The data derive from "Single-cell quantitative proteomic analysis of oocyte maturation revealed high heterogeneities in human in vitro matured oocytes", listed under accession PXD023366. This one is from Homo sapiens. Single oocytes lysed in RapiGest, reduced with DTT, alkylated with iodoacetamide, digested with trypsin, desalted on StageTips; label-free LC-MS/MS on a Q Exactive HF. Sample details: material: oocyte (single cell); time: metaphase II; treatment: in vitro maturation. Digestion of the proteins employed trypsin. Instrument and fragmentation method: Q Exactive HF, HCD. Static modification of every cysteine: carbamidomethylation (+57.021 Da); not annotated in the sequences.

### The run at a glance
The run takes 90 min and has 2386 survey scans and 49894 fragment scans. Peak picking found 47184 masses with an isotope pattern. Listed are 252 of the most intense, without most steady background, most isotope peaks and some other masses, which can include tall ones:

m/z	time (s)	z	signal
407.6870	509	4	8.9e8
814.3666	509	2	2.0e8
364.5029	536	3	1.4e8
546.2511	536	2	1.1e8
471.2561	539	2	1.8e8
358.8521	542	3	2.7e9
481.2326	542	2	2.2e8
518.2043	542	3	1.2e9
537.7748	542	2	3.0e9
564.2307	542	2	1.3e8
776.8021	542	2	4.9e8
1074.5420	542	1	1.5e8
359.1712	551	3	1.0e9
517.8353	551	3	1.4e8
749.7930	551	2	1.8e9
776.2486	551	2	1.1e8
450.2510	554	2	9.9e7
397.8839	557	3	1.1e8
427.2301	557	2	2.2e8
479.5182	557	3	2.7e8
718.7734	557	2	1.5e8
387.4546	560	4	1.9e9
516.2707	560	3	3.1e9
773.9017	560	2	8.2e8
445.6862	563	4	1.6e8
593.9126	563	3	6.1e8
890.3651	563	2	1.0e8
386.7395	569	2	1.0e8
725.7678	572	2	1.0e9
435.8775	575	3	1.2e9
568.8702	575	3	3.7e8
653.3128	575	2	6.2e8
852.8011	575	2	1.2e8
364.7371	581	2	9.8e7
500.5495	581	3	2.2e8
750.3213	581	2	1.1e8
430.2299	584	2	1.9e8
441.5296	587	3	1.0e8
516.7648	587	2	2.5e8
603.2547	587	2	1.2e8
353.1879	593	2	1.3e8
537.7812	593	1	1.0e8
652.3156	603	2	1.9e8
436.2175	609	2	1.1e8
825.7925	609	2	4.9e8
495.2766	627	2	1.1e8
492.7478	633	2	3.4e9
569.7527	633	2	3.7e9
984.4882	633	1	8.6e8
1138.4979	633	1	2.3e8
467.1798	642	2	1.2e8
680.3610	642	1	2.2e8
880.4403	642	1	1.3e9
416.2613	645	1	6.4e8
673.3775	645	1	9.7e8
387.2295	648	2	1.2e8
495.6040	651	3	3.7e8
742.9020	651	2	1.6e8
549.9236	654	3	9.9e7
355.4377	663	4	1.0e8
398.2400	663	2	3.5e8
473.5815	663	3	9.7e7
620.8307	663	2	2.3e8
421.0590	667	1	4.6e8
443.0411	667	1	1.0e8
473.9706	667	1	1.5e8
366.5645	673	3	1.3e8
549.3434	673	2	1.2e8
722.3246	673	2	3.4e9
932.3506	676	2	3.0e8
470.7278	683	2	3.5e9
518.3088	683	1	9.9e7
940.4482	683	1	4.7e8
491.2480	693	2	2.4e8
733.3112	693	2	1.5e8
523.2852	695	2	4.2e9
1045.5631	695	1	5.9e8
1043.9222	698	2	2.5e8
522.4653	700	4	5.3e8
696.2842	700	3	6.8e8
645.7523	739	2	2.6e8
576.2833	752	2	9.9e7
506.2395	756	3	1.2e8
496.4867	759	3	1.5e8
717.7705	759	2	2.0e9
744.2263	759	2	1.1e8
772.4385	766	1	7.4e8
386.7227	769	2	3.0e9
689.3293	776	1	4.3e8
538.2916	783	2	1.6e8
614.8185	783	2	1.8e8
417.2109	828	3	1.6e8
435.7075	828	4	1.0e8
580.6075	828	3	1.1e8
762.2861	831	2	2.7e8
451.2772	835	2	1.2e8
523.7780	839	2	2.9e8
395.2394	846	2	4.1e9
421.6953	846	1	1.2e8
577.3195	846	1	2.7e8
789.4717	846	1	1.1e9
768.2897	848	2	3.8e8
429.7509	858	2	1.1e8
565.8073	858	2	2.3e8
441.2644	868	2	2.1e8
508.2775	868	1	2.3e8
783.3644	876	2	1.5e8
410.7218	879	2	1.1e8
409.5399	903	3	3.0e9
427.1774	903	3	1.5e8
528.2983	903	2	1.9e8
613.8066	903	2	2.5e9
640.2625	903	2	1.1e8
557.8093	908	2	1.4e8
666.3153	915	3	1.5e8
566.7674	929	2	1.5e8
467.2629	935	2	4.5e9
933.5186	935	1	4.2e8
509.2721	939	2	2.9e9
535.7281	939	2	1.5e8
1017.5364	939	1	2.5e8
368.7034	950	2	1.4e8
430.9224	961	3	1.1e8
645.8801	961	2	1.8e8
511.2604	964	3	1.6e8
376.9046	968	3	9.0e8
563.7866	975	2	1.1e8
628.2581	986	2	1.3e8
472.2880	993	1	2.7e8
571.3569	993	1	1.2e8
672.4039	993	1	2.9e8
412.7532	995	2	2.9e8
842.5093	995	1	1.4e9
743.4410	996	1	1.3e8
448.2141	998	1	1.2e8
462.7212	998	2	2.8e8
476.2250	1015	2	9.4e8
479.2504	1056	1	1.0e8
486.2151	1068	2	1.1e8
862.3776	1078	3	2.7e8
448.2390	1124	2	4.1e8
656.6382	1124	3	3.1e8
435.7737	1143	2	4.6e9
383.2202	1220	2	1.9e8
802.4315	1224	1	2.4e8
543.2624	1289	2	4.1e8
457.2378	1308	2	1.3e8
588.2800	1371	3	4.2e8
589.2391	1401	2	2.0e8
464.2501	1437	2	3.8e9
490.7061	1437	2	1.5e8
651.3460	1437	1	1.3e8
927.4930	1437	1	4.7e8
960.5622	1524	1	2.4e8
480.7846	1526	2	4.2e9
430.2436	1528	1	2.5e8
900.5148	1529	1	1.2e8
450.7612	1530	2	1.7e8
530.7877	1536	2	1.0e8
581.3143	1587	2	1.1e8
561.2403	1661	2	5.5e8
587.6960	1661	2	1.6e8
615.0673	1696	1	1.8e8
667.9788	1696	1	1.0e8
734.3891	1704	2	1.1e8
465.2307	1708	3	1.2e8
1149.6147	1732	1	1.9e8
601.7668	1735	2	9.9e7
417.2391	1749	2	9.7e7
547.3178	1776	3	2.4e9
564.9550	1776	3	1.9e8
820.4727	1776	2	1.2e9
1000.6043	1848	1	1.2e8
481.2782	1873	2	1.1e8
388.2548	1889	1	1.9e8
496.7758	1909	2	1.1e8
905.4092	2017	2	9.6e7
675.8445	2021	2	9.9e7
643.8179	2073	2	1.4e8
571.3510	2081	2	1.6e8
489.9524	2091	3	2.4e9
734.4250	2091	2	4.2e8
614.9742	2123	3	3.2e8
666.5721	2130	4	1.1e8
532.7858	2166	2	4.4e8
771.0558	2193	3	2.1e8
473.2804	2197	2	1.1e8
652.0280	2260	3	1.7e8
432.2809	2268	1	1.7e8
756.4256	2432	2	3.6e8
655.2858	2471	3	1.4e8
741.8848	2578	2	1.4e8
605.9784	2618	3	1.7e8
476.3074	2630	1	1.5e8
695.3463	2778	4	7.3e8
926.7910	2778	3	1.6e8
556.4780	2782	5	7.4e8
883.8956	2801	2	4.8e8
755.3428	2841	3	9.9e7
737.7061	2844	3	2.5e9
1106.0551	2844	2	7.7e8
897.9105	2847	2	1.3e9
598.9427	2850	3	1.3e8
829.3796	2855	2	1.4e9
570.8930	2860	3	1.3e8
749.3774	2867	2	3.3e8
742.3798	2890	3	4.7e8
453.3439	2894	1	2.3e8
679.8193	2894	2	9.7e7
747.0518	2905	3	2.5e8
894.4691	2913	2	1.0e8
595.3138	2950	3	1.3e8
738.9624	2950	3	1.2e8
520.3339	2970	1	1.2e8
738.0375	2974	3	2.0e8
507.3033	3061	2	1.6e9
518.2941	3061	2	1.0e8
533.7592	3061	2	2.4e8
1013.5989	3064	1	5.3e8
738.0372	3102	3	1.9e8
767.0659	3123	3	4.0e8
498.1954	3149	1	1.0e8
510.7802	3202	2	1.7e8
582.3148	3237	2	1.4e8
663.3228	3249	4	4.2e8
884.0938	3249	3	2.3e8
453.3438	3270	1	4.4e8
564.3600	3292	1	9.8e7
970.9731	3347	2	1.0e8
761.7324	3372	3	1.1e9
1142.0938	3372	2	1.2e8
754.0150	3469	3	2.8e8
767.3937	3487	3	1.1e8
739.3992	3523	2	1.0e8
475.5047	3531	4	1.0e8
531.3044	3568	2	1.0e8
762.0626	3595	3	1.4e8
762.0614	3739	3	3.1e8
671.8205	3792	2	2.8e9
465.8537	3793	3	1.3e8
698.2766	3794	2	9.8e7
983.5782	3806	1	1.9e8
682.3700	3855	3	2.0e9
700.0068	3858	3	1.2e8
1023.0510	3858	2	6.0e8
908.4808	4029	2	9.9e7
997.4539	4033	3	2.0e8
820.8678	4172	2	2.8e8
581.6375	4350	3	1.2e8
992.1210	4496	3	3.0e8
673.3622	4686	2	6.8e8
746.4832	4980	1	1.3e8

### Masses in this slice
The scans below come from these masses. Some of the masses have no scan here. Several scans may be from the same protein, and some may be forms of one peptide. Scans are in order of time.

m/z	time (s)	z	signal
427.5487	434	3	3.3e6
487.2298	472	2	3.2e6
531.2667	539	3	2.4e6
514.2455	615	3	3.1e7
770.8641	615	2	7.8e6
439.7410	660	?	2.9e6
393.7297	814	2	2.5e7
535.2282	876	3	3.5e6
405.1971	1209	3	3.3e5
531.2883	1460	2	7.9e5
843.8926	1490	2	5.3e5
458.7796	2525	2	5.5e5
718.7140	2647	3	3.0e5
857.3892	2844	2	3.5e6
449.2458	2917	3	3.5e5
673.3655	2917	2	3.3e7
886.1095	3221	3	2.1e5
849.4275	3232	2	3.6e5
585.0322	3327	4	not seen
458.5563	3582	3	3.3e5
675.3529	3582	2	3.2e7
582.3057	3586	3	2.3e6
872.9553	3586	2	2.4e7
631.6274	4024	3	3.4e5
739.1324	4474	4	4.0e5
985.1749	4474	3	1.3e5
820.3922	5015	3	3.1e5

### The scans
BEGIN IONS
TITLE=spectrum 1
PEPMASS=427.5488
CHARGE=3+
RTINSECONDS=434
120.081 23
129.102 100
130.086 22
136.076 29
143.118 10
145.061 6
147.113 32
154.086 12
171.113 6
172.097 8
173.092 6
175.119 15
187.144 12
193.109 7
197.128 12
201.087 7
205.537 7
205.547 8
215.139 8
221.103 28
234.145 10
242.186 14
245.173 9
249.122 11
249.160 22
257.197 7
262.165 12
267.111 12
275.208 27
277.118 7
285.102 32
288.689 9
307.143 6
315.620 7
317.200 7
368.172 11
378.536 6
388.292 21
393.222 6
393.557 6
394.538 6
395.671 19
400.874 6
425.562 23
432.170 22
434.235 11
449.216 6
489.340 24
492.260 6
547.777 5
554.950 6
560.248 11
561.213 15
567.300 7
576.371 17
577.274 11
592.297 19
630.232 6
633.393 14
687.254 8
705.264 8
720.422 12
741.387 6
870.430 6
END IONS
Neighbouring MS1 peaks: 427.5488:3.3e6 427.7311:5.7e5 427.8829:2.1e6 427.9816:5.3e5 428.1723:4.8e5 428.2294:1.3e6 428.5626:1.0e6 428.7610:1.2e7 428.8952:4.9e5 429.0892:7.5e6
Fragment assignments: y1 = 147.113, y2 = 275.208, y3 = 388.292, y4 = 489.340, y4++ = 245.173, y5 = 576.371, y5++ = 288.689, y6 = 633.393, y6++ = 317.200, y7 = 720.422, y10++ = 567.300, y10+++ = 378.536, b2 = 285.102, b3 = 432.170, b4 = 561.213, b6 = 705.264, y1-H2O = 129.102, y1-NH3 = 130.086, y2-H2O = 257.197, b2-CH4SO = 221.103, b3-CH4SO = 368.172, b5-H2O = 630.232, b5-H2O++ = 315.620, b6-H2O = 687.254, immonium F = 120.081
Interpretation: M[Oxidation]HFESGSTLKK (confidence 99%)

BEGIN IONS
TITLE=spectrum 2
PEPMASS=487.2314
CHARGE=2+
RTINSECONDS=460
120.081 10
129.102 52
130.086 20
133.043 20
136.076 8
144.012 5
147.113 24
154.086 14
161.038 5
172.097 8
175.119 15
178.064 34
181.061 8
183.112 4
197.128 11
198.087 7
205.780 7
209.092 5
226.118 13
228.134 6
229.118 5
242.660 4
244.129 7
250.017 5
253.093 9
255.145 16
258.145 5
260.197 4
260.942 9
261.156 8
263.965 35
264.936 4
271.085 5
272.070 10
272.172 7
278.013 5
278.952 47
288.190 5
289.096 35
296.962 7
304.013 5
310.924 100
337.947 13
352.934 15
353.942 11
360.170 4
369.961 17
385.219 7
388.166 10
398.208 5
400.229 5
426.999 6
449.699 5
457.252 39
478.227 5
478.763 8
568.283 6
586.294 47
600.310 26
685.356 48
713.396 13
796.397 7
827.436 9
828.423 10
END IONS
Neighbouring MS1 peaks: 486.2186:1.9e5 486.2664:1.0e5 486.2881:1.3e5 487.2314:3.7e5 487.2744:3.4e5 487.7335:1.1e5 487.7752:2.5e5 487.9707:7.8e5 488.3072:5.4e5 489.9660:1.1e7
Fragment assignments: y1 = 175.119, y2 = 272.172, y4 = 400.229, y5 = 457.252, y6 = 586.294, y7 = 685.356, b2 = 289.096, b3 = 388.166, y2-NH3 = 255.145, y6-H2O = 568.283, y8-NH3 = 796.397, y8-H2O++ = 398.208, b2-H2O = 271.085, b2-NH3 = 272.070, a1 = 133.043, a3 = 360.170, p-H2O++ = 478.227, int. GAP = 226.118
Interpretation: CQVEGGAPR (confidence 99%)

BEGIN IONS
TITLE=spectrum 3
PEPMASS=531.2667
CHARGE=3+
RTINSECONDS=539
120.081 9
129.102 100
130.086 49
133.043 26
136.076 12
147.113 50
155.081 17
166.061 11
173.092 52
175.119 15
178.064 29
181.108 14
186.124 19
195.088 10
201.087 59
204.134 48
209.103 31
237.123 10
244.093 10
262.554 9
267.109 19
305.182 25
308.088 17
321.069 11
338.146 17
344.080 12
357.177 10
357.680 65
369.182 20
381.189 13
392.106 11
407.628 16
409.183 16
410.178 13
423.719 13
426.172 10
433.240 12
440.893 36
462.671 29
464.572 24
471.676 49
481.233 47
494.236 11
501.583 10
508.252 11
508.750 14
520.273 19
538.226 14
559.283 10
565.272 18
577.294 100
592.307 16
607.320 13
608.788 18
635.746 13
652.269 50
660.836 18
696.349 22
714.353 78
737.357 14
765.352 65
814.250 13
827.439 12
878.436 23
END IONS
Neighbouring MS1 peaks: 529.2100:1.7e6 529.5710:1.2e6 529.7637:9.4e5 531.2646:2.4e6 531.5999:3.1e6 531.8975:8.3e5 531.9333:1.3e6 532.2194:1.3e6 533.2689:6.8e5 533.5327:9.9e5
Fragment assignments: y1 = 147.113, y2 = 204.134, y3 = 305.182, y5 = 433.240, y6 = 520.273, y7 = 577.294, y8 = 714.353, y8++ = 357.680, y9 = 827.439, y12++ = 592.307, y13++ = 660.836, y13+++ = 440.893, y14++ = 696.349, y14+++ = 464.572, b2 = 201.087, b4 = 409.183, b5 = 538.226, b6 = 652.269, b7 = 765.352, b8 = 878.436, b9++ = 508.252, b12++ = 608.788, y1-H2O = 129.102, y1-NH3 = 130.086, y2-H2O = 186.124, y7-H2O = 559.283, a2 = 173.092, a4 = 381.189, a7 = 737.357, int. AH-CO = 181.108, int. HG = 195.088, int. AH = 209.103, int. EN = 244.093, int. HE = 267.109, int. EAH = 338.146, int. ENI = 357.177, int. HENI = 494.236
Interpretation: AEAHENIIHGSGATGK (confidence 99%)

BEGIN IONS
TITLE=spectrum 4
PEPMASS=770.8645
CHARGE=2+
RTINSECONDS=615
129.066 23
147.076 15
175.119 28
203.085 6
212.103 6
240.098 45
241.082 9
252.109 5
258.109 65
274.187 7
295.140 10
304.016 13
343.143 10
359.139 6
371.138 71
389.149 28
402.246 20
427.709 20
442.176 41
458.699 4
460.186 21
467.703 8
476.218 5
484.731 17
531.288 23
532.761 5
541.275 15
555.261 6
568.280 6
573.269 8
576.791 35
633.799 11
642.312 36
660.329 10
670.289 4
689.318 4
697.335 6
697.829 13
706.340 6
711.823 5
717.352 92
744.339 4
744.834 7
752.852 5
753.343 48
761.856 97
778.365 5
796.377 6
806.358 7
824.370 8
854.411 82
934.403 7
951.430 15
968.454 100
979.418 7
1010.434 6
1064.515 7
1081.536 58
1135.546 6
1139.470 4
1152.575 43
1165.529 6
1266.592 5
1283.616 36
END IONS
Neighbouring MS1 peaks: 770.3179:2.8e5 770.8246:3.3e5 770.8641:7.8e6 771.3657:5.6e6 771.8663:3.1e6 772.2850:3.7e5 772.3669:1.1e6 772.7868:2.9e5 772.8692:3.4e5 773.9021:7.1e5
Fragment assignments: y1 = 175.119, y2 = 274.187, y3 = 402.246, y4 = 531.288, y5 = 660.329, y6 = 717.352, y7 = 854.411, y7++ = 427.709, y8 = 968.454, y8++ = 484.731, y9 = 1081.536, y9++ = 541.275, y10 = 1152.575, y10++ = 576.791, y11 = 1283.616, y11++ = 642.312, y12++ = 706.340, b2 = 258.109, b3 = 389.149, b4 = 460.186, b5 = 573.269, b7 = 824.370, b9 = 1010.434, b10 = 1139.470, y8-NH3 = 951.430, y8-NH3++ = 476.218, y9-NH3 = 1064.515, y9-NH3++ = 532.761, y10-NH3 = 1135.546, y10-NH3++ = 568.280, y11-NH3 = 1266.592, y11-NH3++ = 633.799, y12-H2O++ = 697.335, y12-NH3++ = 697.829, b2-H2O = 240.098, b2-NH3 = 241.082, b3-H2O = 371.138, b4-H2O = 442.176, b5-H2O = 555.261, b6-NH3 = 670.289, b7-H2O = 806.358, a7 = 796.377, p-H2O++ = 761.856, int. MA = 203.085, int. NH = 252.109
Interpretation: EQMALNHGEEQVR (confidence 99%)

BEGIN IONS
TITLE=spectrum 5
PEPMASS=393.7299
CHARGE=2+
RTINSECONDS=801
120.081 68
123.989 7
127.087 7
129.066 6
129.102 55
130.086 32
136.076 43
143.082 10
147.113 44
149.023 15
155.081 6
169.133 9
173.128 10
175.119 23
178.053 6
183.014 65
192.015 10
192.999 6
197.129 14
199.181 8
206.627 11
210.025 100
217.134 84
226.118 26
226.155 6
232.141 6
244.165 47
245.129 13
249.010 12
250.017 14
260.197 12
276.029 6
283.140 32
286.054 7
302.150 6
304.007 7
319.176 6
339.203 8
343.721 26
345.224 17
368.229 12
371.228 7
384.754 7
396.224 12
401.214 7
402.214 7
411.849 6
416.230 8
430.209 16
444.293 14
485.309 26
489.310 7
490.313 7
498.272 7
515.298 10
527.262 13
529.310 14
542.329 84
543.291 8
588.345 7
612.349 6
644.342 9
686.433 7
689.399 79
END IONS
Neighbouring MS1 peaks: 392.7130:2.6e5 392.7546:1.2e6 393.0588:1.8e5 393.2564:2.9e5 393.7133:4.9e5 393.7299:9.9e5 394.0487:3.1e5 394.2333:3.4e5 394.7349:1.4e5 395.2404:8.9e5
Fragment assignments: y1 = 147.113, y2 = 260.197, b4 = 430.209, b5 = 527.262, y1-H2O = 129.102, y1-NH3 = 130.086, a4 = 402.214
Interpretation: SVWGPLK (confidence 45%); or PFGPQIK (confidence 25%); or something unlisted (confidence 30%)
Different peptides fit this precursor.

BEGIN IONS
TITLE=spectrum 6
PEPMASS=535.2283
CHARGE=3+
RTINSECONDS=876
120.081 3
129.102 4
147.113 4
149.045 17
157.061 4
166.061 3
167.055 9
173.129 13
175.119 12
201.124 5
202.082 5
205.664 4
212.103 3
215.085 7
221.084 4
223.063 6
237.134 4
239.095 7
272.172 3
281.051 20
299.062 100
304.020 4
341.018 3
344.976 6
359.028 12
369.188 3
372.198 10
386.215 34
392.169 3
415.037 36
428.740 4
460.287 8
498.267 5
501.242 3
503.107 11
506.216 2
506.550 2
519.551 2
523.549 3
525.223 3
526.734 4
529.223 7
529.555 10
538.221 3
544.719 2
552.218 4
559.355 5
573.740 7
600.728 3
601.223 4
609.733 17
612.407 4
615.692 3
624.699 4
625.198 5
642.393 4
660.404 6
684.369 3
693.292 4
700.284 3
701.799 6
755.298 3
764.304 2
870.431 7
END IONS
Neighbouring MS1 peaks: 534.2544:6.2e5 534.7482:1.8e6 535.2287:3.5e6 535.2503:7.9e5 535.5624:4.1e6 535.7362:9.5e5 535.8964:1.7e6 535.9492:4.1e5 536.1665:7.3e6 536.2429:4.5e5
Fragment assignments: y1 = 175.119, y3 = 386.215, y4 = 501.242, y9++ = 544.719, y12++ = 701.799, y13+++ = 506.216, b2 = 202.082, y3-NH3 = 369.188, y12-NH3++ = 693.292, p-H2O+++ = 529.223, p-NH3+++ = 529.555, y13+++ isotope = 506.550
Interpretation: SNSQVASVYEDPNR and a calcium ion in place of two protons (+37.947 Da), position not fixed by the fragments (confidence 35%); or something unlisted (confidence 65%)

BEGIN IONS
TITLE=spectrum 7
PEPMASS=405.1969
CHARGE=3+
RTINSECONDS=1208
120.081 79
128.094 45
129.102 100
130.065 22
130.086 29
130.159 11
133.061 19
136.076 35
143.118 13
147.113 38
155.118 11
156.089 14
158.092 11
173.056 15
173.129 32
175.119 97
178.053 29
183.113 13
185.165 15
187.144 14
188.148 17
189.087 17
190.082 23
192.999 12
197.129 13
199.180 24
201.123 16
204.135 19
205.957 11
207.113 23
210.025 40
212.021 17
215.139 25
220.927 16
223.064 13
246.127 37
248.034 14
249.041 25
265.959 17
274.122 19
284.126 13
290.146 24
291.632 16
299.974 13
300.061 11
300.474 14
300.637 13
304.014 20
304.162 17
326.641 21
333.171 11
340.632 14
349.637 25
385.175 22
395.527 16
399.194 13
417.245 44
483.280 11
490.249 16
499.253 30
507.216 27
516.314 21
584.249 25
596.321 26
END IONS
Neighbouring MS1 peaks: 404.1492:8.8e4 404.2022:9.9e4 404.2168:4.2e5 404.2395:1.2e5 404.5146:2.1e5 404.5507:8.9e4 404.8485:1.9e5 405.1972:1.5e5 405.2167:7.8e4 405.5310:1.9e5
Fragment assignments: y1 = 175.119, y2 = 304.162, y3 = 417.245, y4 = 516.314, y6++ = 399.194, y8++ = 499.253, y8+++ = 333.171, b6++ = 349.637, y1-NH3 = 158.092, y8-H2O++ = 490.249, b6-H2O++ = 340.632, a2 = 189.087
Interpretation: SESLKDVLER with a calcium ion in place of two protons (+37.947 Da) (unlocalised) (confidence 90%)

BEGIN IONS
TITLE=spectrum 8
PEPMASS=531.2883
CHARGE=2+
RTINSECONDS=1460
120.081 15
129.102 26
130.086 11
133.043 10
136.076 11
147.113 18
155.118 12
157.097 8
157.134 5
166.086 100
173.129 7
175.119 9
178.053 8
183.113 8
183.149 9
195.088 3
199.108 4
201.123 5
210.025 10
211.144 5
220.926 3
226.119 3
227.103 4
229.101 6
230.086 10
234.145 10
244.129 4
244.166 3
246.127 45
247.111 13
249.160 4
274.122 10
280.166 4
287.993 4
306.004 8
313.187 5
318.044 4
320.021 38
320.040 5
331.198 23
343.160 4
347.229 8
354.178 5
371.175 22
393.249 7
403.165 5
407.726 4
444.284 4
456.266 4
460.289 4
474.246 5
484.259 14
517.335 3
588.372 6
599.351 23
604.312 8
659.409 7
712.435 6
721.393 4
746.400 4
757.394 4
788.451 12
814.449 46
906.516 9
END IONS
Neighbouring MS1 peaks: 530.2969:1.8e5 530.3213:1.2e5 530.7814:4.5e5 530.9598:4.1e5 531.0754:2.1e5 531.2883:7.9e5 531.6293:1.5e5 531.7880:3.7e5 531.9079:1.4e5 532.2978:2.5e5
Fragment assignments: y1 = 147.113, y2 = 234.145, y3 = 347.229, y5 = 517.335, y6 = 588.372, y7 = 659.409, y8 = 788.451, b2 = 274.122, b3 = 403.165, y1-H2O = 129.102, y1-NH3 = 130.086, a1 = 133.043, a2 = 246.127, int. AAAV = 313.187, int. EAAA = 343.160
Interpretation: CLEAAAVLSK (confidence 99%)

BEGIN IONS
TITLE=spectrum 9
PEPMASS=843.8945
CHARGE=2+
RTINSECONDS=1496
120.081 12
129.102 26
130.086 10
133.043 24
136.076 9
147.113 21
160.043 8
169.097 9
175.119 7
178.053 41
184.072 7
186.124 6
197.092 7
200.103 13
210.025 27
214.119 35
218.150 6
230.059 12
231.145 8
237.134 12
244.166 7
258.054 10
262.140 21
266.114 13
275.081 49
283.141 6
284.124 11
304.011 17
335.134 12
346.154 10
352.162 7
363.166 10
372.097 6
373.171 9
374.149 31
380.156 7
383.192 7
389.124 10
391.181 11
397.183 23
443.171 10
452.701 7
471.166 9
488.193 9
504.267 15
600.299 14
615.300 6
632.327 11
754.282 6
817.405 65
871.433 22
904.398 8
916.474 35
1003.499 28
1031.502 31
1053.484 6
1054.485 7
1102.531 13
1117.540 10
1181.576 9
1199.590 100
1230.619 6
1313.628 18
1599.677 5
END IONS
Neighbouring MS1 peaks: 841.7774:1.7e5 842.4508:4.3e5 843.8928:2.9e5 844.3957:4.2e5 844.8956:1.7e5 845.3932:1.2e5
Fragment assignments: y1 = 147.113, y2 = 262.140, y3 = 391.181, y4 = 504.267, y5 = 632.327, y7 = 817.405, y8 = 916.474, y9 = 1031.502, y10 = 1102.531, y11 = 1199.590, y11++ = 600.299, y12 = 1313.628, b2 = 214.119, b3 = 374.149, b4 = 488.193, y1-H2O = 129.102, y1-NH3 = 130.086, y3-H2O = 373.171, y5-NH3 = 615.300, y11-H2O = 1181.576, b2-NH3 = 197.092, b4-NH3 = 471.166, b7-NH3 = 754.282, a2 = 186.124, a3 = 346.154, int. PA = 169.097, int. NC = 275.081, int. NPA = 283.141, int. PAD = 284.124, int. PADV = 383.192, int. NCN = 389.124, int. CNPA = 443.171, immonium C(cam) = 133.043
Interpretation: VNCNPADVGQQLEDK (confidence 99%)

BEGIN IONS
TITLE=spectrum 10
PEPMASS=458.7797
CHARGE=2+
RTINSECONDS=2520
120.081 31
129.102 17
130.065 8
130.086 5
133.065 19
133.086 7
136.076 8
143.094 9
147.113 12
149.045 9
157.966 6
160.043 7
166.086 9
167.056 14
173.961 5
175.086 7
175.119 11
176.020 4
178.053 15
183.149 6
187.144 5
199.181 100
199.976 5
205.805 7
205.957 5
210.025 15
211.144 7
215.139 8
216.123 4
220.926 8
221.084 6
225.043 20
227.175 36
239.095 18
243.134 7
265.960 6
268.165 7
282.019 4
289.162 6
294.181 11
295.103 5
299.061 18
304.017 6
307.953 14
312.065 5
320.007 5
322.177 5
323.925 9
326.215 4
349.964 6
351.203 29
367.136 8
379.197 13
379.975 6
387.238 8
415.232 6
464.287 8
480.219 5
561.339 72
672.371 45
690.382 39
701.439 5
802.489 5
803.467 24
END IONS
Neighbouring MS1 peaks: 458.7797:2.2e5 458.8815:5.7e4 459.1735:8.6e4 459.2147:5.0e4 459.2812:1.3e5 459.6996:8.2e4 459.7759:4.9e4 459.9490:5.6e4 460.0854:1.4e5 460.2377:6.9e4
Fragment assignments: y1 = 147.113, y2 = 294.181, y3 = 351.203, y4 = 464.287, y5 = 561.339, y6 = 690.382, y7 = 803.467, b2 = 227.175, y1-H2O = 129.102, y1-NH3 = 130.086, y6-H2O = 672.371, a2 = 199.181, int. PL-CO = 183.149, int. PL = 211.144, int. LE-CO = 215.139, int. LE = 243.134, int. PLG = 268.165, int. PLGF = 415.232, immonium F = 120.081
Interpretation: LLEPLGFK (confidence 99%)

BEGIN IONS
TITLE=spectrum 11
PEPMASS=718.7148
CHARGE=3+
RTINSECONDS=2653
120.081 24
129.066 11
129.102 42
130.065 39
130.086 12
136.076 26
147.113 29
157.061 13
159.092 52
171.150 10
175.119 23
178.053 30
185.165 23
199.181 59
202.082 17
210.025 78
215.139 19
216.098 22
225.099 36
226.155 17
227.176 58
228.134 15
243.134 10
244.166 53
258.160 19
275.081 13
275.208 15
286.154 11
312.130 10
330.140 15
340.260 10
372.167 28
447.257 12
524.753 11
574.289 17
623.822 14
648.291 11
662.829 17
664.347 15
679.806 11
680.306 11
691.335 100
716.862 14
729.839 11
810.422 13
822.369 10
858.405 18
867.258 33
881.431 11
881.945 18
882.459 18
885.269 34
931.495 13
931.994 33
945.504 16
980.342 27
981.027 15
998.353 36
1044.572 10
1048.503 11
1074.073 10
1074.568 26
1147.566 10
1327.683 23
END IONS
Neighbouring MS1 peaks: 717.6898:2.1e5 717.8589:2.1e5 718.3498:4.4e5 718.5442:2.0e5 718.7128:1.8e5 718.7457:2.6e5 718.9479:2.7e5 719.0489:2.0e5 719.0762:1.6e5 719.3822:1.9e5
Fragment assignments: y1 = 147.113, y2 = 275.208, y8 = 945.504, y9 = 1044.572, y12 = 1327.683, y12++ = 664.347, y15++ = 858.405, b2 = 227.176, b3 = 340.260, y1-H2O = 129.102, y1-NH3 = 130.086, b7-NH3 = 810.422, a2 = 199.181
Interpretation: ILLVNCNPADVGQQLEDKK (confidence 90%)

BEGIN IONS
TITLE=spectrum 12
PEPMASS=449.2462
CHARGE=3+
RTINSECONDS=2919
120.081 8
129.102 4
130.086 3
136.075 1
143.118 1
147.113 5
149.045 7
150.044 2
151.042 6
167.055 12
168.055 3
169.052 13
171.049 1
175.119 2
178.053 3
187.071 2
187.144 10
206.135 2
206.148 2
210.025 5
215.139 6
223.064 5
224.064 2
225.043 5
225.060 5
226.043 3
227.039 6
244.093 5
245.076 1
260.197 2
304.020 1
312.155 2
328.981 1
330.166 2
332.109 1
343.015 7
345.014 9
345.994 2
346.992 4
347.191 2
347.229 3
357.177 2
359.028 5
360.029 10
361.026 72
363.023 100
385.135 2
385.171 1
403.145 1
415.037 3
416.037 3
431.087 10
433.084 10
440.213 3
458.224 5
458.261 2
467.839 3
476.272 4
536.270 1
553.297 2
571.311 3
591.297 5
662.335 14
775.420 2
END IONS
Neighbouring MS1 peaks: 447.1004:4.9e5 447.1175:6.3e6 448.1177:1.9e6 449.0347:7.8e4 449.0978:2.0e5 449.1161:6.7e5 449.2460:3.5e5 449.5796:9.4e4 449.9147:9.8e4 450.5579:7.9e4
Fragment assignments: y1 = 147.113, y2 = 260.197, y3 = 347.229, y4 = 476.272, y5 = 591.297, y6 = 662.335, y7 = 775.420, b2 = 215.139, b3 = 330.166, b4 = 458.224, b5 = 571.311, y1-H2O = 129.102, y1-NH3 = 130.086, y4-H2O = 458.261, b3-H2O = 312.155, b4-H2O = 440.213, b5-H2O = 553.297, a2 = 187.144
Interpretation: TIDQLLADESLK (confidence 99%)

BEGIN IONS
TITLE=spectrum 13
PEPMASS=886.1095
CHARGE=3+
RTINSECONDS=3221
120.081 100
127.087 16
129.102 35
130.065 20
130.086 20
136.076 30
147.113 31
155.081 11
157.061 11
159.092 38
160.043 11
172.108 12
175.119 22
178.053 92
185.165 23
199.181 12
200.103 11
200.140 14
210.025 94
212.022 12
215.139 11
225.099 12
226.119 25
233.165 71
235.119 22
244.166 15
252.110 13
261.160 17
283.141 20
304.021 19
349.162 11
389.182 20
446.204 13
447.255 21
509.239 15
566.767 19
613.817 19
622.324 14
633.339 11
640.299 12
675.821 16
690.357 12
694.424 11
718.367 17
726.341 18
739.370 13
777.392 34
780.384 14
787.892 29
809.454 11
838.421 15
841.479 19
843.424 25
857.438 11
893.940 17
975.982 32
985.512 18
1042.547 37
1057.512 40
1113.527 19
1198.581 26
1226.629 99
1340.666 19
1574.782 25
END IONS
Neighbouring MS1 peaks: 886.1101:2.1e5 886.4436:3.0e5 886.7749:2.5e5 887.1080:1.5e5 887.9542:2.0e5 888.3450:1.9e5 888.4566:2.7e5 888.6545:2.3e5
Fragment assignments: y1 = 175.119, y6 = 718.367, y9 = 985.512, y10 = 1042.547, y12 = 1226.629, y12++ = 613.817, y13 = 1340.666, y14++ = 739.370, y15 = 1574.782, y15++ = 787.892, y16++ = 838.421, y18++ = 975.982, y19++ = 1057.512, y21+++ = 780.384, y22++ = 1198.581, b2 = 261.160, y17-NH3++ = 893.940, a2 = 233.165, int. GP-CO = 127.087, int. GP = 155.081, int. PQ = 226.119, int. PH = 235.119, int. HN = 252.110, int. GPQ = 283.141, int. PHN = 349.162, int. PQY = 389.182, int. GPQY = 446.204, immonium F = 120.081, immonium Y = 136.076
Interpretation: FLGPQYFQTPHNPSGPGLGNQLMR (confidence 99%)

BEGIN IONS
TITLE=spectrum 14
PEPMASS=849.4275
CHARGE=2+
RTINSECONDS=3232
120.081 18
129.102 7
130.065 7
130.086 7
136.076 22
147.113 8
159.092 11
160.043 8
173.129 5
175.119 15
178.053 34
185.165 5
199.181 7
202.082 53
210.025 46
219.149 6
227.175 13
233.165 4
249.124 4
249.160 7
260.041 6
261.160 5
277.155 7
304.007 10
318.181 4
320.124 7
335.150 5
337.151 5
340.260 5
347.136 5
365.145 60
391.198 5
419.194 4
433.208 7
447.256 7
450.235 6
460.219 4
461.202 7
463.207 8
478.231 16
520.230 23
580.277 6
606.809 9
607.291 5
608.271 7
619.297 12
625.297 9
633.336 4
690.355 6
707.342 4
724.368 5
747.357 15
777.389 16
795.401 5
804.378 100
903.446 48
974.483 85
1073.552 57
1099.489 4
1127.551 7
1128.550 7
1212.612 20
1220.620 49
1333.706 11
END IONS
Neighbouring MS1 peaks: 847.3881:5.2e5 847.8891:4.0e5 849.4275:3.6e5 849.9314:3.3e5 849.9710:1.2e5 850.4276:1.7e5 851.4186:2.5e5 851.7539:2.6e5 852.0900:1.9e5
Fragment assignments: y1 = 175.119, y2 = 335.150, y4 = 463.207, y5 = 520.230, y6 = 619.297, y7 = 747.357, y8 = 804.378, y9 = 903.446, y10 = 974.483, y11 = 1073.552, y12 = 1220.620, y13 = 1333.706, b2 = 202.082, b3 = 365.145, b4 = 478.231, b5 = 625.297, b6 = 724.368, b7 = 795.401, b3-H2O = 347.136, b4-H2O = 460.219, b4-NH3 = 461.202, b5-H2O = 607.291, b5-NH3 = 608.271, b6-NH3 = 707.342, b7-H2O = 777.389, a3 = 337.151, a4 = 450.235, int. LF-CO = 233.165, int. YL-CO = 249.160, int. LF = 261.160, int. YL = 277.155, int. FVA = 318.181, int. NYL = 391.198, immonium F = 120.081, immonium Y = 136.076
Interpretation: SNYLFVAVGQVGGACR (confidence 99%)

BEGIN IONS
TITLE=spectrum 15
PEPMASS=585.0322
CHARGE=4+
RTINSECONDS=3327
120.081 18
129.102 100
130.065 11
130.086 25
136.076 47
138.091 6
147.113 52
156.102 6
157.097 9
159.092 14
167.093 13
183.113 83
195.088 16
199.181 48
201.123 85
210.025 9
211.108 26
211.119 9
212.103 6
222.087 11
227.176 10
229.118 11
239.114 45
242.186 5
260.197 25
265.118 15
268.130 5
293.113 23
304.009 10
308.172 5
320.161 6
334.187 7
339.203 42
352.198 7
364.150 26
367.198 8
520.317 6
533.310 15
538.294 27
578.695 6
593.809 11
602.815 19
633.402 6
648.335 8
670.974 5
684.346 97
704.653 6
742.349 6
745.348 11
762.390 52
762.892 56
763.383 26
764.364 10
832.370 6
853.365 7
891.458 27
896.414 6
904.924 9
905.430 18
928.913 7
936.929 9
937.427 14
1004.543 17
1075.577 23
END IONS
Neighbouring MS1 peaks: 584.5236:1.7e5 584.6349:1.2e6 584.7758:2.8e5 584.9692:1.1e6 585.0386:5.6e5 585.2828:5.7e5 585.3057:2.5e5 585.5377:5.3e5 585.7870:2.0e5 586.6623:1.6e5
Fragment assignments: no assignments
Interpretation: no confident match
A peptide near this m/z would explain some peaks: EVGVYEALKDDSWLK (3+), giving y1 = 147.113, b2 = 229.118, y2 = 260.197, y4 = 533.310, y5 = 648.335, y7 = 891.458, y8 = 1004.543, y9 = 1075.577

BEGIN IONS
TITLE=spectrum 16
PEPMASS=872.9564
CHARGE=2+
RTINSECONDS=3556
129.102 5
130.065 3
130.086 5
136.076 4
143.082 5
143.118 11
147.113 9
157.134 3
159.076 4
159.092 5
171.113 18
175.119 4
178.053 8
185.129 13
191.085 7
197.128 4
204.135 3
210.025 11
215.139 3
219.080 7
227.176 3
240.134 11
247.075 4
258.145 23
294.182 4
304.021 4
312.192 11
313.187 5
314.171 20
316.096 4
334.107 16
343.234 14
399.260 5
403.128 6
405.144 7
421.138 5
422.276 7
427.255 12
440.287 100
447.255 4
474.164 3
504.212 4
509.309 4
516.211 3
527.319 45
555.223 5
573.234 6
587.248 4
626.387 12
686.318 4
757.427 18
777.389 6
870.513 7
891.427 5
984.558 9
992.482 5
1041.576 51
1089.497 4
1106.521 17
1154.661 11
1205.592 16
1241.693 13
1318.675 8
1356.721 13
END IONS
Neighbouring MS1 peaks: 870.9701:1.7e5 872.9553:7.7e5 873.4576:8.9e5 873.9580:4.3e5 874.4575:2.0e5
Fragment assignments: y1 = 147.113, y3 = 343.234, y4 = 440.287, y5 = 527.319, y6 = 626.387, y7 = 757.427, y8 = 870.513, y9 = 984.558, y10 = 1041.576, y11 = 1154.661, y12 = 1241.693, y13 = 1356.721, b2 = 171.113, b3 = 258.145, b5 = 504.212, y1-H2O = 129.102, y1-NH3 = 130.086, y4-H2O = 422.276, y5-H2O = 509.309, b3-H2O = 240.134, b6-H2O = 573.234, b7-H2O = 686.318, a2 = 143.118, int. AS = 159.076, int. SM-CO = 191.085, int. PV = 197.128, int. SM = 219.080, int. MD = 247.075, int. PPV = 294.182, int. SMD-H2O = 316.096, int. SMD = 334.107, int. ASMD = 405.144, int. SMDS = 421.138
Interpretation: VASMDSIGNLMVSPPVK (confidence 99%)

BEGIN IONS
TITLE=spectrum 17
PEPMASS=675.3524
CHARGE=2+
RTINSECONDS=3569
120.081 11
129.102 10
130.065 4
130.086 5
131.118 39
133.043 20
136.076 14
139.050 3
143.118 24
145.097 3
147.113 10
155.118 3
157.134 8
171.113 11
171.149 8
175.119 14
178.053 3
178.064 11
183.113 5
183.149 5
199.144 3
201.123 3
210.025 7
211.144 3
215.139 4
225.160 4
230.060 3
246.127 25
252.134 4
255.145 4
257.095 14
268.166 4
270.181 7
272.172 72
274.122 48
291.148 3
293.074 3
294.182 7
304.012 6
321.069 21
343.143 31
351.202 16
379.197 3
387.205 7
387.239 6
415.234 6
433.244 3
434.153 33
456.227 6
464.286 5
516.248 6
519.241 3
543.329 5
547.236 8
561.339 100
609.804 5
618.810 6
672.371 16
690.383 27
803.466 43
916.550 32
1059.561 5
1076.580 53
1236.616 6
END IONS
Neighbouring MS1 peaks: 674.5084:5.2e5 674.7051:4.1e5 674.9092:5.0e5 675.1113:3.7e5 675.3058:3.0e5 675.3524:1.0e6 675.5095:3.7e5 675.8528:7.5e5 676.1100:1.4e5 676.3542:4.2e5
Compared with scan 10, the neutral mass is about 433.15 Da heavier. The peaks in common include scan 10's y1, y2, y3, y4, y5, y6 and y7.
Fragment assignments: y1 = 147.113, y2 = 294.182, y3 = 351.202, y4 = 464.286, y5 = 561.339, y6 = 690.383, y7 = 803.466, y8 = 916.550, y9 = 1076.580, y10 = 1236.616, y10++ = 618.810, b2 = 274.122, b3 = 434.153, b4 = 547.236, y1-H2O = 129.102, y1-NH3 = 130.086, y6-H2O = 672.371, y9-NH3 = 1059.561, y10-H2O++ = 609.804, a2 = 246.127, a4 = 519.241, int. LG-CO = 143.118, int. LG = 171.113, int. PL-CO = 183.149, int. PL = 211.144, int. PLG = 268.166, int. CC-CO = 293.074, int. CC = 321.069, int. CLL = 387.205, int. PLGF = 415.234, int. CLLE = 516.248, immonium F = 120.081, immonium C(cam) = 133.043
Interpretation: ICCLLEPLGFK (confidence 99%)

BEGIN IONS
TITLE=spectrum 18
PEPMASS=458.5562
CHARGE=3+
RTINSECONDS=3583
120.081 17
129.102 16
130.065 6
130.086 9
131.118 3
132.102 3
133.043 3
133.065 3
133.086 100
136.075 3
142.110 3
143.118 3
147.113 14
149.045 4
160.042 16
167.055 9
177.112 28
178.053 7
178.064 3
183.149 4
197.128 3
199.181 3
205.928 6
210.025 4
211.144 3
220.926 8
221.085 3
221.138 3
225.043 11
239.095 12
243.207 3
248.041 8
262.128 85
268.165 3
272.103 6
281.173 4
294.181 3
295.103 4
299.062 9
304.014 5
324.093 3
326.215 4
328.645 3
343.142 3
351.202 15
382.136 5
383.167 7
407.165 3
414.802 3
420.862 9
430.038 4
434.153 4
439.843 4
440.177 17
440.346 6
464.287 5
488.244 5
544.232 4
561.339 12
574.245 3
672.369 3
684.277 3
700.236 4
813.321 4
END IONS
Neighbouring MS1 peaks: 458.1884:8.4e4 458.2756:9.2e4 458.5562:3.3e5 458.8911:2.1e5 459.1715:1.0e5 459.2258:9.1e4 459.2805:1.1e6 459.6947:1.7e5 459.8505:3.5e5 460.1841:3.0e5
Against scan 17, this peptide measures about 23.96 Da heavier. Recurring here: that scan's b3, y1, y2, y3, y4 and y5.
Fragment assignments: y1 = 147.113, y2 = 294.181, y3 = 351.202, y4 = 464.287, y5 = 561.339, y5++ = 281.173, y10+++ = 420.862, b3 = 434.153, b6 = 813.321, y1-H2O = 129.102, y1-NH3 = 130.086, immonium F = 120.081, immonium C(cam) = 133.043
Interpretation: ICCLLEPLGFK + an aluminium ion in place of three protons (+23.958 Da) (site open) (confidence 90%)

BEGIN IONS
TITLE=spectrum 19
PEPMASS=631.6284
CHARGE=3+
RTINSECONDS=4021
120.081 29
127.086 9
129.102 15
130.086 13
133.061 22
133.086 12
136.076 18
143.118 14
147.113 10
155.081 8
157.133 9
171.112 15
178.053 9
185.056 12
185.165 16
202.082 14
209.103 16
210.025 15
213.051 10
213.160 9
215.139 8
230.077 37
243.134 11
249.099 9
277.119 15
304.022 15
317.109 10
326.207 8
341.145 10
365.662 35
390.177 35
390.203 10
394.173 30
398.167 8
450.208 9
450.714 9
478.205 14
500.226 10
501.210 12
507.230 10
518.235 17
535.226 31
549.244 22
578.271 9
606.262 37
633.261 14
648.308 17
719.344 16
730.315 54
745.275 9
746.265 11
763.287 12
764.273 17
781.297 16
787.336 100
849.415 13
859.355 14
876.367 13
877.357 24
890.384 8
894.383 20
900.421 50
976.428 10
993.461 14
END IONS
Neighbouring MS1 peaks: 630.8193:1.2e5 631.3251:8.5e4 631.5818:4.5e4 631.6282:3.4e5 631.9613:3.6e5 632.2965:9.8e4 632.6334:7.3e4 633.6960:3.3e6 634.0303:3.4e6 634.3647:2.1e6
Fragment assignments: y3 = 390.177, y4 = 518.235, y5 = 633.261, y6 = 730.315, y6++ = 365.662, y7 = 787.336, y7++ = 394.173, y8 = 900.421, y8++ = 450.714, b2 = 230.077, b3 = 317.109, b7 = 781.297, b8 = 894.383, b9 = 993.461, y4-H2O = 500.226, y4-NH3 = 501.210, b2-NH3 = 213.051, b7-H2O = 763.287, b7-NH3 = 764.273, b8-H2O = 876.367, b8-NH3 = 877.357, b9-NH3 = 976.428, a2 = 202.082, int. GP-CO = 127.086, int. LG-CO = 143.118, int. GP = 155.081, int. LG = 171.112, int. LV-CO = 185.165, int. HA = 209.103, int. LV = 213.160, int. EL-CO = 215.139, int. EL = 243.134, int. FE = 277.119, int. PDQ = 341.145, int. FEL = 390.203, int. GPDQ = 398.167, int. PDQH = 478.205, int. PDQHA = 549.244, immonium F = 120.081, immonium Y = 136.076
Interpretation: DNSSTFELVLGPDQHAY (confidence 99%)

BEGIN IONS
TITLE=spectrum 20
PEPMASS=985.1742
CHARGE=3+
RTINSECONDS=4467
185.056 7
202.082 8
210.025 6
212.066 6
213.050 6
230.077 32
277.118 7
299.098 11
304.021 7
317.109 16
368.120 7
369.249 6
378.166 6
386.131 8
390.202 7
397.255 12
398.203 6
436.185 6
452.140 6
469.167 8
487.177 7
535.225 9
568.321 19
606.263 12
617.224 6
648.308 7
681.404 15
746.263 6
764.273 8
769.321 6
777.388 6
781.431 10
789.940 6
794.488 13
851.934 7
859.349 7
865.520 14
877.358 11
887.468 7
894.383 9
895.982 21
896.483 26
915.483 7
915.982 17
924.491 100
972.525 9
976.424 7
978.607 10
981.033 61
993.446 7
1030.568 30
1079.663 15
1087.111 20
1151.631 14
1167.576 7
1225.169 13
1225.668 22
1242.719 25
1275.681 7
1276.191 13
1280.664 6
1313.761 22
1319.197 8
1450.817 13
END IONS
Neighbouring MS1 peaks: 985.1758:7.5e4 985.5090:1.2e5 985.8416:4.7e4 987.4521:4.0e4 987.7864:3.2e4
Relative to scan 19, this peptide measures about 1060.64 Da heavier. The peaks in common include scan 19's b2, b3, b8 and b9. Moved by the same mass, divided by the ion's charge: that scan's y3 to 1450.817 (y13 here), y6++ to 895.982 (y16++ here), y7++ to 924.491 (y17++ here), y8++ to 981.033 (y18++ here).
Fragment assignments: y3 = 397.255, y5 = 568.321, y6 = 681.404, y7 = 794.488, y8 = 865.520, y9 = 978.607, y10 = 1079.663, y11 = 1242.719, y12 = 1313.761, y13 = 1450.817, y14++ = 789.940, y16++ = 895.982, y17++ = 924.491, y18++ = 981.033, y19++ = 1030.568, y20++ = 1087.111, y21++ = 1151.631, y22++ = 1225.169, y23++ = 1275.681, y24++ = 1319.197, b2 = 230.077, b3 = 317.109, b8 = 894.383, b9 = 993.446, y14-NH3++ = 781.431, y16-NH3++ = 887.468, y17-H2O++ = 915.483, y17-NH3++ = 915.982, y18-NH3++ = 972.525, b2-H2O = 212.066, b2-NH3 = 213.050, b3-H2O = 299.098, b4-H2O = 386.131, b5-H2O = 487.177, b7-NH3 = 764.273, b8-NH3 = 877.358, b9-NH3 = 976.424, a2 = 202.082, int. FE = 277.118, int. TFE = 378.166, int. FEL = 390.202, y16++ isotope = 896.483, y22++ isotope = 1225.668, y23++ isotope = 1276.191
Interpretation: DNSSTFELVLGPDQHAYTLALLGNHLK (confidence 99%)

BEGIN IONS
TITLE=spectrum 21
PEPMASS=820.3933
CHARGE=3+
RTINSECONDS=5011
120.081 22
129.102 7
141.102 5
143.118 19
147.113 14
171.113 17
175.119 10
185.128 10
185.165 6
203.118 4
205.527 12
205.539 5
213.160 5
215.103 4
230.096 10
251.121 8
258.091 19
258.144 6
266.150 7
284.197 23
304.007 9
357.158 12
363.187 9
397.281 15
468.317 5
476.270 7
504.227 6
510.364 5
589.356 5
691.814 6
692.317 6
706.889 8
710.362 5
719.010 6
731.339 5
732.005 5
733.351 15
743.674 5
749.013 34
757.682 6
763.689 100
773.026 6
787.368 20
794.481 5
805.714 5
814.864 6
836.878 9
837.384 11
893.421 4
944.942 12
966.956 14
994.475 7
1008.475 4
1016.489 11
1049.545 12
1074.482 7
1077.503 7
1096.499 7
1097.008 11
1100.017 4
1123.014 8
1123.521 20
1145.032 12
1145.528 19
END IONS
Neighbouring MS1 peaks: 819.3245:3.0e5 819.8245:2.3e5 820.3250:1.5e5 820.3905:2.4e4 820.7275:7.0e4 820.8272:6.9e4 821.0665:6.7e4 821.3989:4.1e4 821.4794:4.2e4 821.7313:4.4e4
Fragment assignments: y1 = 175.119, y5 = 710.362, y13++ = 836.878, y14++ = 893.421, y15++ = 966.956, y16++ = 1016.489, y17++ = 1096.499, y17+++ = 731.339, y18++ = 1145.032, y18+++ = 763.689, y19+++ = 787.368, b2 = 171.113, a2 = 143.118, int. PCV = 357.158, int. PCVF = 504.227, immonium F = 120.081, y13++ isotope = 837.384, y17++ isotope = 1097.008, y18++ isotope = 1145.528
Interpretation: VAPCVFIPCTQVPLEVYLCR and a calcium ion in place of two protons (+37.947 Da), position not fixed by the fragments (confidence 40%); or something unlisted (confidence 60%)

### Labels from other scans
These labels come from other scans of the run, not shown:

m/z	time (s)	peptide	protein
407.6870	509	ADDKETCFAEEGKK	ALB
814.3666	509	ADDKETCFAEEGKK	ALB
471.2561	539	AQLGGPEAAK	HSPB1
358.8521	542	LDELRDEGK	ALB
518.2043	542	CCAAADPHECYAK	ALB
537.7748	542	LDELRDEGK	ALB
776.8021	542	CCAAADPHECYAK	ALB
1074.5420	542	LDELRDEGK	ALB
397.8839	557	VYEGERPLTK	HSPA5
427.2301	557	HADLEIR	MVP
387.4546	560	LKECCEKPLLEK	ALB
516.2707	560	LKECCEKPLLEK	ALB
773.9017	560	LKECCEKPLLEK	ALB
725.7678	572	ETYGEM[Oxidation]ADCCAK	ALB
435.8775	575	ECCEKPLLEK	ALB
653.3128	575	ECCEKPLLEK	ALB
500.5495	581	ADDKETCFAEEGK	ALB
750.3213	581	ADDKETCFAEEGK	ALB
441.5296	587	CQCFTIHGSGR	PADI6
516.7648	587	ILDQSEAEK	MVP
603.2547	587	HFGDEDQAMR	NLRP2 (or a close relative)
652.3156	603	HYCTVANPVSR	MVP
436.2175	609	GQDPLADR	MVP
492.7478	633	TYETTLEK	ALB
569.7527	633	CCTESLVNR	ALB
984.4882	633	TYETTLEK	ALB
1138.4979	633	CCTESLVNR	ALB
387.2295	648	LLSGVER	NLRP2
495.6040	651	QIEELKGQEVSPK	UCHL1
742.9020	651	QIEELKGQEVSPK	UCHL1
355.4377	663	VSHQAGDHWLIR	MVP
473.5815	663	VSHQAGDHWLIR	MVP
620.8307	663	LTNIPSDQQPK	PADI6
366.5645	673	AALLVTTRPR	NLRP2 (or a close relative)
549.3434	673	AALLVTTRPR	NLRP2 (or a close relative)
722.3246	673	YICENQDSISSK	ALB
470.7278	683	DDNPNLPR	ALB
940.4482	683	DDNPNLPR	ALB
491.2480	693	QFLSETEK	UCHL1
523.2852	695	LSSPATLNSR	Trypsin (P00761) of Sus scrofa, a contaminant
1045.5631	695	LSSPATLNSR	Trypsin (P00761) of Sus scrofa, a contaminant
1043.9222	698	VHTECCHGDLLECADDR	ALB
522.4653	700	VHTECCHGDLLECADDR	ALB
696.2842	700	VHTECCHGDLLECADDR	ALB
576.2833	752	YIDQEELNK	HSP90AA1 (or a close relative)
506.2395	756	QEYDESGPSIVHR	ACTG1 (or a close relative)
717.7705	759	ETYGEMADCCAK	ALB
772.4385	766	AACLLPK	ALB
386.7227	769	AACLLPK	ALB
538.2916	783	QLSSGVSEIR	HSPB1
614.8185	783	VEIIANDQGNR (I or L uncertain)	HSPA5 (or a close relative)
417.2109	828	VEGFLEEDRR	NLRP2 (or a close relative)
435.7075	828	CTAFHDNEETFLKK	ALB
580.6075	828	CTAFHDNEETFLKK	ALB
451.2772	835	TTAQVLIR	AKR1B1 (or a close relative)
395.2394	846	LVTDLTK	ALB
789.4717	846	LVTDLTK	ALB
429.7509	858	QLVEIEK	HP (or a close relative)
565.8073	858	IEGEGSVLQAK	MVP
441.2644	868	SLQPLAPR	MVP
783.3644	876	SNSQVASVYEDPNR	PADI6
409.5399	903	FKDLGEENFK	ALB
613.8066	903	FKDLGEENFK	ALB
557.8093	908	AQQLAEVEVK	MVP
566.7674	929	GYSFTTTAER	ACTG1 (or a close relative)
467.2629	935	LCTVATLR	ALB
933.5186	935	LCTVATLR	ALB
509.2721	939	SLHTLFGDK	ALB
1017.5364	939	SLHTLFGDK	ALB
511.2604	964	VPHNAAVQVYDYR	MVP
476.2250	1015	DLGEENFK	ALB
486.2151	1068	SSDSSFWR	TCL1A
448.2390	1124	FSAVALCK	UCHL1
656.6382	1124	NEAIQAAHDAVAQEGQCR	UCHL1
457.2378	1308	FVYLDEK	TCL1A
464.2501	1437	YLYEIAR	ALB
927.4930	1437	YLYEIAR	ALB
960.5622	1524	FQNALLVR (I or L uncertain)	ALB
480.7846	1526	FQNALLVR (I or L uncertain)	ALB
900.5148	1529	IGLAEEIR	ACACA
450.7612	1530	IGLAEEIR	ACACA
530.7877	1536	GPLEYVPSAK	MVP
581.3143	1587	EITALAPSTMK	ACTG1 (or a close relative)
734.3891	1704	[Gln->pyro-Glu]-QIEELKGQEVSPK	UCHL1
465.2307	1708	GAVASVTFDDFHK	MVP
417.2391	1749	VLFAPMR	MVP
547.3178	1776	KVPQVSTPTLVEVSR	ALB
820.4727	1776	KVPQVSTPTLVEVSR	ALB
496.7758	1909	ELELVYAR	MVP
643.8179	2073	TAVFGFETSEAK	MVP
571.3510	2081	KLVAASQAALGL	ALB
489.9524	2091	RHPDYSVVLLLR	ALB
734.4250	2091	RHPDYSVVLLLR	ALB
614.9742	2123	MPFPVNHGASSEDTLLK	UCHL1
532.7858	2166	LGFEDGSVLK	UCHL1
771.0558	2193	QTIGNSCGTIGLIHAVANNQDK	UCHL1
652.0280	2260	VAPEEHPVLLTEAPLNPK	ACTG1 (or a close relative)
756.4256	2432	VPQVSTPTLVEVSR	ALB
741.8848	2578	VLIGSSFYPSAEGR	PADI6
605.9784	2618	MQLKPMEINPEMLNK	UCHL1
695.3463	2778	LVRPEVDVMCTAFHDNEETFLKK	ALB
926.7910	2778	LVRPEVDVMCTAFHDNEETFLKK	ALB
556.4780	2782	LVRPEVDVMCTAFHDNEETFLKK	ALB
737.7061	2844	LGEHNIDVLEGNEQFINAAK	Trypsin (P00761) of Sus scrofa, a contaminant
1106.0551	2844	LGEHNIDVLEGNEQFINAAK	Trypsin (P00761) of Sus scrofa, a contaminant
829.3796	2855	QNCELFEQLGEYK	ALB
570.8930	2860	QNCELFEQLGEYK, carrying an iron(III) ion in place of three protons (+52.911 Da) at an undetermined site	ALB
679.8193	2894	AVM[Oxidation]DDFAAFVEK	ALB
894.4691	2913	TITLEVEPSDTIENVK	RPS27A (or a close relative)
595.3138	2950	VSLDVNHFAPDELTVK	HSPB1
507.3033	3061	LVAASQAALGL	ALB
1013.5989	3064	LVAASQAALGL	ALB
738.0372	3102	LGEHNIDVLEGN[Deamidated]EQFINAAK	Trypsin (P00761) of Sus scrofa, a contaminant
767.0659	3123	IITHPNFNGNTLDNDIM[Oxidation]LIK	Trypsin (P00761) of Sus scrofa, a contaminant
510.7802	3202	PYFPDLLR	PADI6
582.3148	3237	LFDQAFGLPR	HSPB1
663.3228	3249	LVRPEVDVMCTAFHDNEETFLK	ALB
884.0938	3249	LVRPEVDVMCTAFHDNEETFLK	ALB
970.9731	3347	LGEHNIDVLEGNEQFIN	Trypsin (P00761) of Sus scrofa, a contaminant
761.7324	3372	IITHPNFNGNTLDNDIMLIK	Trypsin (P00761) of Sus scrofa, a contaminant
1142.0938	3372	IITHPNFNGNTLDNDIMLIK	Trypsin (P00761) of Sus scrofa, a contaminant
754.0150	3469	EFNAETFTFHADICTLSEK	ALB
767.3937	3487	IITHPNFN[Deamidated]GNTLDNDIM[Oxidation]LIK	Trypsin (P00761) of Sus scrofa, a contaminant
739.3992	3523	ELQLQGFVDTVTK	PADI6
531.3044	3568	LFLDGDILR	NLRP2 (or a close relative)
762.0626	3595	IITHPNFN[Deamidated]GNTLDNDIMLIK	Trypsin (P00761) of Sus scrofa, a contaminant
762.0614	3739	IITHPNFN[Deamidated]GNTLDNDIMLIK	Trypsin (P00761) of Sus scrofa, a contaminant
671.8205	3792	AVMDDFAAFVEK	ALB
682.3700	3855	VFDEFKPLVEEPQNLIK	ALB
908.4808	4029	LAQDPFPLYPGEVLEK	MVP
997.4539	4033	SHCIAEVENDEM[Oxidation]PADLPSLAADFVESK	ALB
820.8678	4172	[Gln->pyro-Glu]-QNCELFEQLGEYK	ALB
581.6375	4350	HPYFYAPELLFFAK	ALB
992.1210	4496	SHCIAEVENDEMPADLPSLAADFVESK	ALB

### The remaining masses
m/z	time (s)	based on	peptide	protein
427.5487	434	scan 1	M[Oxidation]HFESGSTLKK	UCHL3
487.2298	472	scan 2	CQVEGGAPR	ICAM1
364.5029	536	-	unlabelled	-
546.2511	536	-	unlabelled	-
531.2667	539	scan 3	AEAHENIIHGSGATGK	CRYZ
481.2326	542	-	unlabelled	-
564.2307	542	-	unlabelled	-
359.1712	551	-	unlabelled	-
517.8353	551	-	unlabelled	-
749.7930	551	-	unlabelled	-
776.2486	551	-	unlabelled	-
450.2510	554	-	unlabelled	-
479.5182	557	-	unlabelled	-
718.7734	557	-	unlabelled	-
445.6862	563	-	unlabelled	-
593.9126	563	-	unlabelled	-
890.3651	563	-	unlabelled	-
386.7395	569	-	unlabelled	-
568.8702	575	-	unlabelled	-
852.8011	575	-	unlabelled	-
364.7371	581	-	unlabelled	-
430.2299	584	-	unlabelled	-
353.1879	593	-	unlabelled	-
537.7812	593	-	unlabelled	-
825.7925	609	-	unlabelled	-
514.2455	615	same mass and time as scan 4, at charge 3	EQMALNHGEEQVR	BPGM
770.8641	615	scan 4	EQMALNHGEEQVR	BPGM
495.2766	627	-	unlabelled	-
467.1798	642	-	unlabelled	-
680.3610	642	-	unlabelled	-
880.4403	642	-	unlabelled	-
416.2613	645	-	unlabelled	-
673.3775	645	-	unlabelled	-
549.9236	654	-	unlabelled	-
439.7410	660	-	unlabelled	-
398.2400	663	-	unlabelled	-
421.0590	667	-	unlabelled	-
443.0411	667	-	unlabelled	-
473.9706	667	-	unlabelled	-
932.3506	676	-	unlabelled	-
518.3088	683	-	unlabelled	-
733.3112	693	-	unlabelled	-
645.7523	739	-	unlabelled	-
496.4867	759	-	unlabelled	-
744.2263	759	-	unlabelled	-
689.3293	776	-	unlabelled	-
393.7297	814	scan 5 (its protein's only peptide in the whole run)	SVWGPLK (only a guess)	MAP3K6, if the peptide is right (rests on one peptide)
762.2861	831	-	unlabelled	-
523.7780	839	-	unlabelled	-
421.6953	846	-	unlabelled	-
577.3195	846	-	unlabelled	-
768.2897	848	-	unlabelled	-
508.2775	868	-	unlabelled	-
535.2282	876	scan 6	SNSQVASVYEDPNR, carrying a calcium ion in place of two protons (+37.947 Da) at an undetermined site (only a guess)	PADI6, if the peptide is right
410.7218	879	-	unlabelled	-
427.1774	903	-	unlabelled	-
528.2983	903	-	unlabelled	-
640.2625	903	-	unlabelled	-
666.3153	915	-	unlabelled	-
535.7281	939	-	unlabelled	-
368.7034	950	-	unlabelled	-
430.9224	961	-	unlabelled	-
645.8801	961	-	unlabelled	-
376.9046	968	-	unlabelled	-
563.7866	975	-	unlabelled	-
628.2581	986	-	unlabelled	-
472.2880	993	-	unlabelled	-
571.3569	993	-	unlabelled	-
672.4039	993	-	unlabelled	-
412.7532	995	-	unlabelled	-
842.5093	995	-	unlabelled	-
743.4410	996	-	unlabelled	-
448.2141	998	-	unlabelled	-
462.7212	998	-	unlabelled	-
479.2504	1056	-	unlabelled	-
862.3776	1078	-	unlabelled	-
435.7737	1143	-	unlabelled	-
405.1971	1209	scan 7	SESLKDVLER + a calcium ion in place of two protons (+37.947 Da) (site open)	BPGM
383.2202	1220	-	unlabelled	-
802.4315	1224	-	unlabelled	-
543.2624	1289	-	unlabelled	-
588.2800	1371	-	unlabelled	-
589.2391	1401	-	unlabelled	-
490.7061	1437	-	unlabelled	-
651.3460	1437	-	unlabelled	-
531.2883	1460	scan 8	CLEAAAVLSK	PDHB
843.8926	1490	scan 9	VNCNPADVGQQLEDK	PADI6
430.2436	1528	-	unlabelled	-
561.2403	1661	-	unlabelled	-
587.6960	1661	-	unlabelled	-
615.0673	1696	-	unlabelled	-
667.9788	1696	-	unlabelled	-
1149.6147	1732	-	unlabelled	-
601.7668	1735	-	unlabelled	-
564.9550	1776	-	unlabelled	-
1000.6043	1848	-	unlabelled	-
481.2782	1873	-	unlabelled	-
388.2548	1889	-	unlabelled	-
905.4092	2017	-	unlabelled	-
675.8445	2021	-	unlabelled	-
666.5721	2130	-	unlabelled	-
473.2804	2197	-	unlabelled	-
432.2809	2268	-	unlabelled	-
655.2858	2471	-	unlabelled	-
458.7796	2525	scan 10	LLEPLGFK	PADI6
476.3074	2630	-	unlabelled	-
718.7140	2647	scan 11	ILLVNCNPADVGQQLEDKK	PADI6
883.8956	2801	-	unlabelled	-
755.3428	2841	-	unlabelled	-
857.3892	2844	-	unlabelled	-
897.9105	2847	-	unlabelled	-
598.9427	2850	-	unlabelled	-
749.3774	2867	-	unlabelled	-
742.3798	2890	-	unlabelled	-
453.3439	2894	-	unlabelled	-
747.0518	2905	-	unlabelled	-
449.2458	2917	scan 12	TIDQLLADESLK	PADI6
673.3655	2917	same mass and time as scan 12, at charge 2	TIDQLLADESLK	PADI6
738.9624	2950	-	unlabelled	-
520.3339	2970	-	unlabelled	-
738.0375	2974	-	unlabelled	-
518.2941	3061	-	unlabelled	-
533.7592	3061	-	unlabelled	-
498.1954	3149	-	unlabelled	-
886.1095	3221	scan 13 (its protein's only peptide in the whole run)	FLGPQYFQTPHNPSGPGLGNQLMR	STAG3 (rests on one peptide)
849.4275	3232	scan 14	SNYLFVAVGQVGGACR	DDX4
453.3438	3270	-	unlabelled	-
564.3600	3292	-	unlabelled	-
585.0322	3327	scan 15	unlabelled	-
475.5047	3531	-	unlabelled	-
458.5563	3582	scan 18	ICCLLEPLGFK and an aluminium ion in place of three protons (+23.958 Da), position not fixed by the fragments	PADI6
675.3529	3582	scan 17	ICCLLEPLGFK	PADI6
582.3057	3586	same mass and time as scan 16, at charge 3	VASMDSIGNLMVSPPVK	PADI6
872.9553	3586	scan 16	VASMDSIGNLMVSPPVK	PADI6
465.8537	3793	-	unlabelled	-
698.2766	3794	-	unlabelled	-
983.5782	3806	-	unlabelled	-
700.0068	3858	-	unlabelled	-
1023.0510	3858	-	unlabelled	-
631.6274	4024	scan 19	DNSSTFELVLGPDQHAY	PADI6
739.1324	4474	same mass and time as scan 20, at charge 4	DNSSTFELVLGPDQHAYTLALLGNHLK	PADI6
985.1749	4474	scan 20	DNSSTFELVLGPDQHAYTLALLGNHLK	PADI6
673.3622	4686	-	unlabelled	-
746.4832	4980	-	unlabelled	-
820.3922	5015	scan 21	VAPCVFIPCTQVPLEVYLCR with a calcium ion in place of two protons (+37.947 Da) (unlocalised) (only a guess)	PADI6, if the peptide is right

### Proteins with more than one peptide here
- Scans 4 and 7: 2 peptides of Bisphosphoglycerate mutase (BPGM, P07738). These scans cover residues 101-113 and 155-164 of its 259 residues.
- Scans 9, 10, 11, 12, 16, 17, 18, 19 and 20: 8 peptides of Inactive protein-arginine deiminase type-6 (PADI6, Q6TGC4). These scans cover residues 158-176, 228-254, 410-426, 545-556 and 647-657 of its 694 residues. Scans 6 and 21 may belong here too.